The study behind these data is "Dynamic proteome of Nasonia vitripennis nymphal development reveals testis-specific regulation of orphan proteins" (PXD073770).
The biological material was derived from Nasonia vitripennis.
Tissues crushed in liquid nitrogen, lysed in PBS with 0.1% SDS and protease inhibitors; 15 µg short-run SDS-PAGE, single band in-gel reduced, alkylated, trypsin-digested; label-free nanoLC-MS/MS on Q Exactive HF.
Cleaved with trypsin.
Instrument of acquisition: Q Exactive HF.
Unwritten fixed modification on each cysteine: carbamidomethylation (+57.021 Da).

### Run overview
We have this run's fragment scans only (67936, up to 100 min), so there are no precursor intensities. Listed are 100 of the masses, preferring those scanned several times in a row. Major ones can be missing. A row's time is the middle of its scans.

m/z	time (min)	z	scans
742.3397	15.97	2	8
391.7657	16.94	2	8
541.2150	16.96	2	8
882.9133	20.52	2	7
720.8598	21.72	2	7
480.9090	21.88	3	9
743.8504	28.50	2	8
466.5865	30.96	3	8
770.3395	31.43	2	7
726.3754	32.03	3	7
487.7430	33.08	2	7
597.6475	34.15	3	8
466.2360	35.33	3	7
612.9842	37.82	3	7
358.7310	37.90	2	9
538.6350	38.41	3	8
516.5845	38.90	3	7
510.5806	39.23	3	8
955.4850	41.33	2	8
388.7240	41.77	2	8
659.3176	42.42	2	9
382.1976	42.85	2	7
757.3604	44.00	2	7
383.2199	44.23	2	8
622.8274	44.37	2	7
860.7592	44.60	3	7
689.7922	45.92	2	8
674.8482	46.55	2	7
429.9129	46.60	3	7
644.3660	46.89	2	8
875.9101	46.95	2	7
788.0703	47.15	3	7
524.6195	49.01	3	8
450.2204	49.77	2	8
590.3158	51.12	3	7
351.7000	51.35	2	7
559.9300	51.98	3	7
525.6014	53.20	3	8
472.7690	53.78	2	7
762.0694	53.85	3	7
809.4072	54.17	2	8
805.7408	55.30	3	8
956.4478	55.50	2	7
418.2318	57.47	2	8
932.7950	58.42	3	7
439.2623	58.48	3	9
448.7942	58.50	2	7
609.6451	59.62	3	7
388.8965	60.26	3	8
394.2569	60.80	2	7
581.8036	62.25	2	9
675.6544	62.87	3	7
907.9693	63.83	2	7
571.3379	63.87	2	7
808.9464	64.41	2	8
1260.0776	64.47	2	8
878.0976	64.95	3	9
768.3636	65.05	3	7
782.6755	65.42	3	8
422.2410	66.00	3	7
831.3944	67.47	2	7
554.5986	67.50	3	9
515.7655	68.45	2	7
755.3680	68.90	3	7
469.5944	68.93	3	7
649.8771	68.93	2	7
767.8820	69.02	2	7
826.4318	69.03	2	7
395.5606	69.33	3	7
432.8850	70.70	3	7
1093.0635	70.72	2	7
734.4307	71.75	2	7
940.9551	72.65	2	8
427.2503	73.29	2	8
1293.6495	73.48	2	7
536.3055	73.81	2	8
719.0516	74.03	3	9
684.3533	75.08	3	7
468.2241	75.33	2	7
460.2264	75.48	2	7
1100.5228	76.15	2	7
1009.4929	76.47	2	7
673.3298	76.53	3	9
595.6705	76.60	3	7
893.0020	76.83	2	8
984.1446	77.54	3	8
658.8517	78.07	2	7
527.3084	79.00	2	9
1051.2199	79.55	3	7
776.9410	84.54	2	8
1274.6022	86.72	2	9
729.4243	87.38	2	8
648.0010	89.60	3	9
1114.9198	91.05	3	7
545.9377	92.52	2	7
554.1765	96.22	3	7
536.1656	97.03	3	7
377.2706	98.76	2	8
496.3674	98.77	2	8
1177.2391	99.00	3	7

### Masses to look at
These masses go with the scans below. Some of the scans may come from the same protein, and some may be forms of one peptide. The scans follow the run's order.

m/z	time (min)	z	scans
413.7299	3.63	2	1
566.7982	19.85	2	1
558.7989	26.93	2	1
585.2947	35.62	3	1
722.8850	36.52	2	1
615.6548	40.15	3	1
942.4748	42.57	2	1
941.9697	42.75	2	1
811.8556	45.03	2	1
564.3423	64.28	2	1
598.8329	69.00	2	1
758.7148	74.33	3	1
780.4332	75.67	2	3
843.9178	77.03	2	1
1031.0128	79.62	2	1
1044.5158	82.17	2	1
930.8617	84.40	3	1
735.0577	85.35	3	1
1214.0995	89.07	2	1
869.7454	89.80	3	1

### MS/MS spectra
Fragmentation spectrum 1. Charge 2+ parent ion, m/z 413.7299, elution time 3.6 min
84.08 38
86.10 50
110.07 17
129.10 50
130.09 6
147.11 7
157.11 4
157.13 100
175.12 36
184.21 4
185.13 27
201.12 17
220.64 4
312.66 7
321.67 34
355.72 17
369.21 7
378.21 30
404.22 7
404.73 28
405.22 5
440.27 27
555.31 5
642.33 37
Proposed sequence: ALSDHKR 0.99
Source protein: Serine/threonine protein phosphatase 2A regulatory subunit (A0A7M7QW66)
Explained peaks:
ion	m/z
K-NH3 immonium	84.08
L/I immonium	86.10
H immonium	110.07
y1-H2O	157.11
a2	157.13
y1	175.12
b2	185.13
LS internal	201.12
y5-H2O++	312.66
y5++	321.67
y6-H2O++	369.21
y6++	378.21
precursor-H2O++	404.73
precursor-NH3++	405.22
y3	440.27
y4	555.31
y5	642.33

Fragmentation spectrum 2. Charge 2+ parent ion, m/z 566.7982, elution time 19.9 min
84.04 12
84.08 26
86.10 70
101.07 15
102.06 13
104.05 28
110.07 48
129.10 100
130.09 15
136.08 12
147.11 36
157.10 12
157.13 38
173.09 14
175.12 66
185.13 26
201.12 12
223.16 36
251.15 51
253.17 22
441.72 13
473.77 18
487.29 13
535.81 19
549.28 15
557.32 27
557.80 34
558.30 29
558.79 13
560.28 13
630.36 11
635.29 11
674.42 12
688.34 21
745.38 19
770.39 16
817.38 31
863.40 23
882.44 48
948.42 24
Proposed sequence: IRVENVCSR 0.80; HLHDLAVGDR 0.10
Different peptides fit this precursor.
Source protein: Diphthine--ammonia ligase (100116698, A0A7M7HJC8), if the peptide is right
Explained peaks, taking the likeliest candidate:
ion	m/z
E-H2O immonium	84.04
L/I immonium	86.10
E immonium	102.06
y1	175.12
b2-NH3	253.17
y5	635.29
y7	863.40

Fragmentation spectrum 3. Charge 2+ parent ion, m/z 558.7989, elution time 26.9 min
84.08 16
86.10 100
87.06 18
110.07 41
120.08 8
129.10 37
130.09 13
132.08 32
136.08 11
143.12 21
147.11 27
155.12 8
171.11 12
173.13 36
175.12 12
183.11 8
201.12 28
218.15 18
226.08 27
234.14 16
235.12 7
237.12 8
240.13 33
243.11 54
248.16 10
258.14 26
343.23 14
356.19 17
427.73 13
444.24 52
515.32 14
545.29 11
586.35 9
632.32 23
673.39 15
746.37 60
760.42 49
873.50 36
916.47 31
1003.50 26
Proposed sequence: LSGLNSTPEAK 0.99
Source protein: LEM domain-containing protein 2 (A0A7M7Q3L1)
Explained peaks:
ion	m/z
K-NH3 immonium	84.08
L/I immonium	86.10
N immonium	87.06
y1-H2O	129.10
y1-NH3	130.09
GL-CO internal	143.12
y1	147.11
GL internal	171.11
a2	173.13
b2-H2O	183.11
b2	201.12
y2	218.15
b3-H2O	240.13
b3	258.14
y4	444.24
y5	545.29
y6	632.32
y7	746.37
y9	916.47
y10	1003.50
Probably mixed in: NQLSSAGPITK, charge 2, m/z 558.31; its peaks: b2 243.11, y2 248.16, b3 356.19, y5 515.32, y6 586.35, y7 673.39, y8 760.42, y9 873.50

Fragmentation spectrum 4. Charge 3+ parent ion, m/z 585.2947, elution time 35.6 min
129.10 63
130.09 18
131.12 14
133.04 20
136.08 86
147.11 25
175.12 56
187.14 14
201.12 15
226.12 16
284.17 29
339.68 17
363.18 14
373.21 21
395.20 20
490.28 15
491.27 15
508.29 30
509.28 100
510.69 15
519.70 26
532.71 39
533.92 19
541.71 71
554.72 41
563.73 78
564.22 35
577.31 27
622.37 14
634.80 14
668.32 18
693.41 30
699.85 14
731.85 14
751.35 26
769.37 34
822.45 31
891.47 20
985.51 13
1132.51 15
Proposed sequence: HGVTICTYEALPQHK 0.99
Source protein: PITH domain-containing protein (A0A7M7QQ03)
Explained peaks:
ion	m/z
y1-H2O	129.10
y1-NH3	130.09
C(cam) immonium	133.04
Y immonium	136.08
y1	147.11
VT internal	201.12
PQ internal	226.12
y2	284.17
PQH internal	363.18
b4	395.20
b5-H2O	490.28
y4-H2O	491.27
b5	508.29
y4	509.28
y5	622.37
b6	668.32
y6	693.41
b7-H2O	751.35
b7	769.37
y7	822.45
y8	985.51
b10	1132.51

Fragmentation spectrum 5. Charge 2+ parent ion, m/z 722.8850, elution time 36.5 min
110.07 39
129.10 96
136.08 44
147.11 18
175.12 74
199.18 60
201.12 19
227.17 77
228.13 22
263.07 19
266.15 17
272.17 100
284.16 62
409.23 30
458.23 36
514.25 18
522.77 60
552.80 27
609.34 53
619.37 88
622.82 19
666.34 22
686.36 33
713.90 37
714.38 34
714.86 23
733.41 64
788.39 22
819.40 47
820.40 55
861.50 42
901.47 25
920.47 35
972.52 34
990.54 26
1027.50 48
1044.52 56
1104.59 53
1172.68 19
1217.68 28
Proposed sequence: VAYHALGNVDEVR via the M+2 peak 0.70; none of these 0.30
Source protein: Fibronectin type-III domain-containing protein (100122056, A0A7M7QHF9), if the peptide is right
Explained peaks:
ion	m/z
H immonium	110.07
Y immonium	136.08
y1	175.12
y7	788.39
y8	901.47
y9	972.52

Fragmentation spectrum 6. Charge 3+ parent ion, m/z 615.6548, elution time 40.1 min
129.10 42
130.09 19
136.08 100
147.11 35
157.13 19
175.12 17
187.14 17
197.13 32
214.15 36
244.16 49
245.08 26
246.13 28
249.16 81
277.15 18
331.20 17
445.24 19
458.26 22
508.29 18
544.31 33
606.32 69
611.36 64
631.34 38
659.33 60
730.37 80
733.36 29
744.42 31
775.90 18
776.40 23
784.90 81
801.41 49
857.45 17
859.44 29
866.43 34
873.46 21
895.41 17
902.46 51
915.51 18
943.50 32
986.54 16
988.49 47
Proposed sequence: LYNDRAPLTAADVNSPK 0.99
Source protein: LEM domain-containing protein 2 (A0A7M7Q3L1)
Explained peaks:
ion	m/z
y1-H2O	129.10
y1-NH3	130.09
Y immonium	136.08
y1	147.11
y2	244.16
a2	249.16
b2	277.15
y3	331.20
y4	445.24
y5	544.31
y6	659.33
y7	730.37
b6	733.36
y15-H2O++	775.90
y15-NH3++	776.40
y15++	784.90
y8	801.41
y16++	866.43
y9	902.46
a8	915.51
b8	943.50

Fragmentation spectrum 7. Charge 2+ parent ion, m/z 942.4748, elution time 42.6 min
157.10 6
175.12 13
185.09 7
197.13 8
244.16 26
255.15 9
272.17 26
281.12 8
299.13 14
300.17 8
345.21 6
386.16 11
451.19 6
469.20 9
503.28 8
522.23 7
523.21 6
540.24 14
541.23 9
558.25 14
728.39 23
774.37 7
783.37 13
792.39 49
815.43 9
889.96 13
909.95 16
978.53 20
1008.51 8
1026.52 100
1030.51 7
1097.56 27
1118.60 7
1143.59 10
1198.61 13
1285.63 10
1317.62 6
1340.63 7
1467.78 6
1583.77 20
Proposed sequence: WLPSNSTAPNSPGASATPK via the M+1 peak 0.99
Source protein: LEM domain-containing protein 2 (A0A7M7Q3L1)
Explained peaks:
ion	m/z
PS-CO internal	157.10
PS internal	185.09
y2	244.16
a2	272.17
PSN-H2O internal	281.12
PSN internal	299.13
b2	300.17
y3	345.21
PSNS internal	386.16
y5	503.28
PSNSTA internal	558.25
y8	728.39
y17-H2O++	783.37
y17++	792.39
y9	815.43
y11-H2O	1008.51
y11	1026.52
y12	1097.56
y13	1198.61
y14	1285.63
y17	1583.77

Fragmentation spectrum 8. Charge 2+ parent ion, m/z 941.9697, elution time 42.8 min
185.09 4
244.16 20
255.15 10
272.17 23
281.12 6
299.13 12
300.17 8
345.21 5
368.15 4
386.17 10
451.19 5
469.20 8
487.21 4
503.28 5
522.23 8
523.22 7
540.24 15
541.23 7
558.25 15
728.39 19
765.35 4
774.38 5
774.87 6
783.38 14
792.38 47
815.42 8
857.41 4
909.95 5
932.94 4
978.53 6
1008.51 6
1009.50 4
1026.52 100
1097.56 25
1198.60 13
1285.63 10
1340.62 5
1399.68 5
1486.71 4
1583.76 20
Proposed sequence: WLPSNSTAPNSPGASATPK 0.99
Source protein: LEM domain-containing protein 2 (A0A7M7Q3L1)
Explained peaks:
ion	m/z
PS internal	185.09
y2	244.16
a2	272.17
PSN-H2O internal	281.12
PSN internal	299.13
b2	300.17
y3	345.21
PSNS internal	386.17
PSNST internal	487.21
y5	503.28
PSNSTA internal	558.25
y8	728.39
y17-H2O++	783.38
y17++	792.38
y9	815.42
b8	857.41
y11-H2O	1008.51
y11-NH3	1009.50
y11	1026.52
y12	1097.56
y13	1198.60
y14	1285.63
y15	1399.68
y16	1486.71
y17	1583.76

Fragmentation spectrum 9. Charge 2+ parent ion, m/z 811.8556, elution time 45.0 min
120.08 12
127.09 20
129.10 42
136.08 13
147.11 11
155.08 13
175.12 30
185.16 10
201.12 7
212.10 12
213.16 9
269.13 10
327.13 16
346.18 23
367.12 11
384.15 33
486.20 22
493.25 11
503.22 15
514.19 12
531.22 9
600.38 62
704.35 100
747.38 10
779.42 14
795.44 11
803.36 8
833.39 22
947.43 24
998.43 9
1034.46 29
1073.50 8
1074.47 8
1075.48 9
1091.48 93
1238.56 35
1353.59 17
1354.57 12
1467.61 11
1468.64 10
Proposed sequence: no confident match
Seems to contain ions of: GPNDFGSNEPNFGNR, charge 2, m/z 811.36; its peaks: b2 155.08, y1 175.12, b3 269.13, y3 346.18, b4 384.15, y4 493.25, b5 531.22, y6 704.35, y7 833.39, y8 947.43, y9 1034.46, y10 1091.48, y11 1238.56, y12 1353.59

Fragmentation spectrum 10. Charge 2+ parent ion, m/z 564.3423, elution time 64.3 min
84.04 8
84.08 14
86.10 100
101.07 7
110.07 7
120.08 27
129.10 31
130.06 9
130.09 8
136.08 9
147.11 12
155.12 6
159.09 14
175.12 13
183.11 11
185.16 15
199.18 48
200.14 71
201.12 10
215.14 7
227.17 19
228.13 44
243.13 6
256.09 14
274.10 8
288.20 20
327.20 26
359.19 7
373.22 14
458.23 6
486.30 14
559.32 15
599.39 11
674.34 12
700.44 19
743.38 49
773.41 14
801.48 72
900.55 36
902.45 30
Proposed sequence: NLVTTIIPTR 0.99
Source protein: Diphthine--ammonia ligase (100116698, A0A7M7HJC8)
Explained peaks:
ion	m/z
L/I immonium	86.10
y1	175.12
VT-H2O internal	183.11
a2	200.14
VT internal	201.12
TI internal	215.14
b2	228.13
b3	327.20
y3	373.22
y4	486.30
y5	599.39
y6	700.44
y7	801.48
y8	900.55
Probably mixed in: IIEVDGVDLR, charge 2, m/z 564.82; its peaks: b2 227.17, y2 288.20, y5 559.32, y6 674.34, y7 773.41, y8 902.45

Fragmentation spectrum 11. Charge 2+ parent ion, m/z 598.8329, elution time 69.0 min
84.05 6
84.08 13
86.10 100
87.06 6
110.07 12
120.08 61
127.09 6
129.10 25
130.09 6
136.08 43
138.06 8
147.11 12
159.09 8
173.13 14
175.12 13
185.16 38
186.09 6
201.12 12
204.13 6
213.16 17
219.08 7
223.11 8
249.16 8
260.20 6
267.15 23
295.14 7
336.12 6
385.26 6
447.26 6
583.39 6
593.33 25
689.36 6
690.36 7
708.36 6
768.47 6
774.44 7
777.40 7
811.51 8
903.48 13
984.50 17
Proposed sequence: IVYLDPTTFK 0.99
Source protein: Fibronectin type-III domain-containing protein (100122056, A0A7M7QHF9)
Explained peaks:
ion	m/z
K-NH3 immonium	84.08
L/I immonium	86.10
F immonium	120.08
y1-H2O	129.10
y1-NH3	130.09
Y immonium	136.08
y1	147.11
a2	185.16
b2	213.16
y5	593.33
y6	708.36
b8	903.48
y8	984.50

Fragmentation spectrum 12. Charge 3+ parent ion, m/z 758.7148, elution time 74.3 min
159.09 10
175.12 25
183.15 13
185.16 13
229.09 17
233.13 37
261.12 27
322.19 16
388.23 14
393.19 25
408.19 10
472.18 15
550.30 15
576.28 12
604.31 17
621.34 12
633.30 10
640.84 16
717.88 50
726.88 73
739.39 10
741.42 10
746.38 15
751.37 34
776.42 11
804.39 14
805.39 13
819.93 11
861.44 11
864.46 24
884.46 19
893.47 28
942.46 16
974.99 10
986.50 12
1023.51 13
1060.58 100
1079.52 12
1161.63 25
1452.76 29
Proposed sequence: GGNPYFSVPGHTPVIFSEVGGR 0.99
Source protein: WD repeat-containing protein 48 homolog (A0A7M7Q3X1)
Explained peaks:
ion	m/z
y1	175.12
b3	229.09
PY-CO internal	233.13
PY internal	261.12
y4	388.23
PGHT internal	393.19
PYF internal	408.19
b5-NH3	472.18
y6	604.31
y12-H2O++	640.84
y14-H2O++	717.88
y14++	726.88
y7	751.37
y15++	776.42
y16++	819.93
y8	864.46
y17-H2O++	884.46
y17++	893.47
y18++	974.99
y10	1060.58
y11	1161.63
y14	1452.76

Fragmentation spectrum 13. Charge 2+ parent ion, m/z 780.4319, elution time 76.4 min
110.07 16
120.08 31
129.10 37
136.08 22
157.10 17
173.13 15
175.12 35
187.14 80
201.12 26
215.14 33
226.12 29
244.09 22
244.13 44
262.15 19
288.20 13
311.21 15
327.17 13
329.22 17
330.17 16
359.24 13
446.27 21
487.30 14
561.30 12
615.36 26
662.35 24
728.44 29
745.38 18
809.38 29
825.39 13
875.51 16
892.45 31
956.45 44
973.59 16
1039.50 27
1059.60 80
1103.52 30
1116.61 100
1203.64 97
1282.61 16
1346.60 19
Proposed sequence: VGSLSGPSFIQQALR 0.99
Source protein: Diphthine--ammonia ligase (100116698, A0A7M7HJC8)
Explained peaks:
ion	m/z
F immonium	120.08
a2	129.10
b2	157.10
SL-CO internal	173.13
y1	175.12
SL internal	201.12
b3-H2O	226.12
b3	244.13
y2	288.20
y3	359.24
y4	487.30
y5	615.36
y6	728.44
y7	875.51
y9	1059.60
y10	1116.61
y11	1203.64
Probably mixed in: TLDQFFM[Oxidation]TDAISR, charge 2, m/z 780.87; its peaks: b2 215.14, y2 262.15, b3 330.17, y4 446.27, y5 561.30, y6 662.35, y7 809.38, y8 956.45, y9 1103.52, y11 1346.60

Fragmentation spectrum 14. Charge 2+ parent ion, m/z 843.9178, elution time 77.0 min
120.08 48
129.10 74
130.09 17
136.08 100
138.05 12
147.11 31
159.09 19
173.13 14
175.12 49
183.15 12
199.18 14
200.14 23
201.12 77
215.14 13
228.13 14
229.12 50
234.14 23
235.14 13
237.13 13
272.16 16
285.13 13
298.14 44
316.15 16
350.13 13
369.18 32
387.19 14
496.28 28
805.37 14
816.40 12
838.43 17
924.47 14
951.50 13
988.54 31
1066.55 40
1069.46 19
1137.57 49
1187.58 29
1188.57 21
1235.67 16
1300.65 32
Proposed sequence: DLSAYADINEVYVSK 0.99
Source protein: Diphthine--ammonia ligase (100116698, A0A7M7HJC8)
Explained peaks:
ion	m/z
y1-H2O	129.10
y1-NH3	130.09
Y immonium	136.08
y1	147.11
IN-CO internal	200.14
a2	201.12
IN internal	228.13
b2	229.12
y2	234.14
b3-H2O	298.14
b3	316.15
YAD internal	350.13
b4-H2O	369.18
b4	387.19
y4	496.28
y7	838.43
y8	951.50
y9	1066.55
y10	1137.57
y11	1300.65

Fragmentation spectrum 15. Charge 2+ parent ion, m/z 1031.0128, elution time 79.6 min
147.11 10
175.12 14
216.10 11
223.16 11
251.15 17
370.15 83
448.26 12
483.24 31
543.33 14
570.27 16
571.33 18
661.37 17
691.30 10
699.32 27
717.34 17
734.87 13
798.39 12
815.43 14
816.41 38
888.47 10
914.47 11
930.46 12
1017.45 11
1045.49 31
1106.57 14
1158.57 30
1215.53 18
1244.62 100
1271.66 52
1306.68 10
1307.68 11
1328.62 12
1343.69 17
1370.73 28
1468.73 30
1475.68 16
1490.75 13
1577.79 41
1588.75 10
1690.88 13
Proposed sequence: FDSNNLVLIDDNGTPLGTR 0.90
Source protein: Large ribosomal subunit protein uL14m (100115115, A0A7M7GMA4)
Explained peaks:
ion	m/z
y1	175.12
y5	543.33
b6	691.30
y8	815.43
y9	930.46
y10	1045.49
y11	1158.57
y12	1271.66
y13	1370.73
Probably mixed in: TMHISFVPEEEVGGVLGMK, charge 2, m/z 1030.51; its peaks: y1 147.11, b3 370.15, y4 448.26, b4 483.24, b5 570.27, y7 661.37, b6 717.34, b7 816.41, y12 1244.62, y13 1343.69, y14 1490.75, y15 1577.79, y16 1690.88

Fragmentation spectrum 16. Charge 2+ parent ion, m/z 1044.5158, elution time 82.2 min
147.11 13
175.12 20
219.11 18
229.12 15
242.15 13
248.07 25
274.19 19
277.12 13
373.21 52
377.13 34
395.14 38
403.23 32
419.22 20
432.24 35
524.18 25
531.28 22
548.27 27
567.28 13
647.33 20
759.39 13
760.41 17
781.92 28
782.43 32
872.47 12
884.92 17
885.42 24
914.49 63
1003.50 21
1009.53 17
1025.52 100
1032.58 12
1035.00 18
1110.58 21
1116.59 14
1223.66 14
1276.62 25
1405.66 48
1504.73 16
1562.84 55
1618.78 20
Proposed sequence: IDLQNVECLNELVEGSGAK 0.99
Source protein: PITH domain-containing protein (A0A7M7QQ03)
Explained peaks:
ion	m/z
y1	147.11
b2	229.12
y5	419.22
y6	548.27
b5-NH3	567.28
y7	647.33
y8	760.41
y10	1003.50
y11	1116.59
y12	1276.62
y13	1405.66
y14	1504.73
y15	1618.78

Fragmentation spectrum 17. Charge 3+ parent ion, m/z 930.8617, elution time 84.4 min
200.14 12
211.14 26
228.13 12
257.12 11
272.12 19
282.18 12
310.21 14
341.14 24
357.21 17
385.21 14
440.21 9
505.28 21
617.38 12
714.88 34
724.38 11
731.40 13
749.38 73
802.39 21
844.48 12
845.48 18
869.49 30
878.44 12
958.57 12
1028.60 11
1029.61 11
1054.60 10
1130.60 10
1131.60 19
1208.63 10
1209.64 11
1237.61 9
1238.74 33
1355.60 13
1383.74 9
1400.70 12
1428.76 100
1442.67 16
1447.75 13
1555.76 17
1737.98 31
Proposed sequence: VGDIISVAGQIPLVPGNMAILDSNIKR 0.90
Source protein: Diphthine--ammonia ligase (100116698, A0A7M7HJC8)
Explained peaks:
ion	m/z
y3-NH3++	200.14
VAG internal	228.13
AGQ internal	257.12
b3	272.12
PLV internal	310.21
a4	357.21
b4	385.21
y5	617.38
y13++	714.88
y7	845.48
y16++	869.49
y8	958.57
y9	1029.61
y13	1428.76
y16	1737.98
Probably mixed in: LLAQLQHCEEYGIPLAIIVGEGELK, charge 3, m/z 931.83; its peaks: y7 731.40, y8 844.48, y10 1028.60, y12 1238.74, b12 1442.67, b13 1555.76

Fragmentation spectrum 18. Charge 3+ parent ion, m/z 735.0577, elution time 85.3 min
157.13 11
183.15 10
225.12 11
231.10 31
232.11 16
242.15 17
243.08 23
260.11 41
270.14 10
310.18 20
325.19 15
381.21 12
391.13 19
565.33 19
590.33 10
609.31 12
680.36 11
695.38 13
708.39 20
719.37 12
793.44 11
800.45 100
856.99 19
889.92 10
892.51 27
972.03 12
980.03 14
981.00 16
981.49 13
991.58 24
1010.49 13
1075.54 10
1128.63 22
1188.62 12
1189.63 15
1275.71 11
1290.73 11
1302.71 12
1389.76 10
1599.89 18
Proposed sequence: VCTEIPINFHVVLDALAYK via the M+1 peak 0.99
Source protein: Diphthine--ammonia ligase (100116698, A0A7M7HJC8)
Explained peaks:
ion	m/z
TE internal	231.10
a2	232.11
b2	260.11
y2	310.18
PIN internal	325.19
y3	381.21
CTE internal	391.13
y5	565.33
PINFH internal	609.31
y6	680.36
y12++	695.38
y7	793.44
y14++	800.45
y15++	856.99
y8	892.51
y17++	972.03
y9	991.58
y10	1128.63
y11	1275.71
y12	1389.76
y14	1599.89

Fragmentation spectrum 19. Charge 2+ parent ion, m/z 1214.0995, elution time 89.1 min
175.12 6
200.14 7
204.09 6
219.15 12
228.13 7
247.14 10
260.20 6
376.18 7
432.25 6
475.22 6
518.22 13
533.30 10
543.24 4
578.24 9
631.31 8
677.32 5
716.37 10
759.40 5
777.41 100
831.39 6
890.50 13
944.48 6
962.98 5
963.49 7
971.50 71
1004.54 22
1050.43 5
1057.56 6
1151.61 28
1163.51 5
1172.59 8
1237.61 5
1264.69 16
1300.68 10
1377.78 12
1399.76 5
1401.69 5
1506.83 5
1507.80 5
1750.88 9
Proposed sequence: FVESDVDEELLFNIPFTGDIK 0.99
Source protein: PITH domain-containing protein (A0A7M7QQ03)
Explained peaks:
ion	m/z
NI-CO internal	200.14
a2	219.15
NI internal	228.13
b2	247.14
y2	260.20
b3	376.18
y4	432.25
PFTGD internal	518.22
y5	533.30
b5	578.24
PFTGDI internal	631.31
b6	677.32
y7-H2O	759.40
y7	777.41
y8	890.50
y9	1004.54
b9	1050.43
y10	1151.61
b10	1163.51
y11	1264.69
y12	1377.78
y13	1506.83
y15	1750.88

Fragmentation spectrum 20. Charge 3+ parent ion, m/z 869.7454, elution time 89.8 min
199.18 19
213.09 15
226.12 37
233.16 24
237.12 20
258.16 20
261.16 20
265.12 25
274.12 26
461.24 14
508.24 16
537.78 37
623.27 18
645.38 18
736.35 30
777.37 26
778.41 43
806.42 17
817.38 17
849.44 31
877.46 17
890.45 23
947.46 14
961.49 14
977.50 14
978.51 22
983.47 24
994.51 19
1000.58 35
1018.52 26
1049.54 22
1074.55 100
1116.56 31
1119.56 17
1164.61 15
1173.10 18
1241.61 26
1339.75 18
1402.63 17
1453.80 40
Proposed sequence: WGMSLIEIADGNDMPQILDTMEK 0.90
Source protein: LEM domain-containing protein 2 (A0A7M7Q3L1)
Explained peaks:
ion	m/z
y4	508.24
y9++	537.78
y5	623.27
y6	736.35
b7	817.38
y7	849.44
y8	977.50
y9	1074.55
b10	1116.56
b13	1402.63

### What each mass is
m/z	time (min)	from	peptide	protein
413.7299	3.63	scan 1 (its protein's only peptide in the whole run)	ALSDHKR	Serine/threonine protein phosphatase 2A regulatory subunit (A0A7M7QW66) (rests on one peptide)
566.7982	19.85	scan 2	IRVENVCSR (uncertain)	Diphthine--ammonia ligase (A0A7M7HJC8), if the peptide is right
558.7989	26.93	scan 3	LSGLNSTPEAK	LEM domain-containing protein 2 (A0A7M7Q3L1)
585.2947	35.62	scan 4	HGVTICTYEALPQHK	PITH domain-containing protein (A0A7M7QQ03)
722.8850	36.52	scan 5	VAYHALGNVDEVR via the M+2 peak (uncertain)	Fibronectin type-III domain-containing protein (A0A7M7QHF9), if the peptide is right
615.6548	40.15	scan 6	LYNDRAPLTAADVNSPK	LEM domain-containing protein 2 (A0A7M7Q3L1)
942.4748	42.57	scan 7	WLPSNSTAPNSPGASATPK via the M+1 peak	LEM domain-containing protein 2 (A0A7M7Q3L1)
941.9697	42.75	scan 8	WLPSNSTAPNSPGASATPK	LEM domain-containing protein 2 (A0A7M7Q3L1)
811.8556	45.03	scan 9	unknown	-
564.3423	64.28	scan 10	NLVTTIIPTR	Diphthine--ammonia ligase (A0A7M7HJC8)
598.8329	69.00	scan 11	IVYLDPTTFK	Fibronectin type-III domain-containing protein (A0A7M7QHF9)
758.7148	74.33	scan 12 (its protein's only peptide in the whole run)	GGNPYFSVPGHTPVIFSEVGGR	WD repeat-containing protein 48 homolog (A0A7M7Q3X1) (rests on one peptide)
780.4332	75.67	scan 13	VGSLSGPSFIQQALR	Diphthine--ammonia ligase (A0A7M7HJC8)
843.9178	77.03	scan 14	DLSAYADINEVYVSK	Diphthine--ammonia ligase (A0A7M7HJC8)
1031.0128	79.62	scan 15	FDSNNLVLIDDNGTPLGTR	Large ribosomal subunit protein uL14m (A0A7M7GMA4)
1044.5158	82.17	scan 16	IDLQNVECLNELVEGSGAK	PITH domain-containing protein (A0A7M7QQ03)
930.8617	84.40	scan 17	VGDIISVAGQIPLVPGNMAILDSNIKR	Diphthine--ammonia ligase (A0A7M7HJC8)
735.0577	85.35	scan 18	VCTEIPINFHVVLDALAYK via the M+1 peak	Diphthine--ammonia ligase (A0A7M7HJC8)
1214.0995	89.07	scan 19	FVESDVDEELLFNIPFTGDIK	PITH domain-containing protein (A0A7M7QQ03)
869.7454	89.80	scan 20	WGMSLIEIADGNDMPQILDTMEK	LEM domain-containing protein 2 (A0A7M7Q3L1)

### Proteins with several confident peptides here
- Scans 3, 6, 7, 8 and 20: 4 peptides of LEM domain-containing protein 2 (A0A7M7Q3L1). These scans cover residues 191-207, 311-321, 506-528 and 679-697 of its 846 residues.
- Scans 4, 16 and 19: 3 peptides of PITH domain-containing protein (A0A7M7QQ03). These scans cover residues 26-44, 58-78 and 173-187 of its 190 residues.
- Scans 10, 13, 14, 17 and 18: 5 peptides of Diphthine--ammonia ligase (100116698, A0A7M7HJC8). These scans cover residues 382-396, 406-424, 464-490, 661-675 and 681-690 of its 707 residues. Scan 2 may belong here too.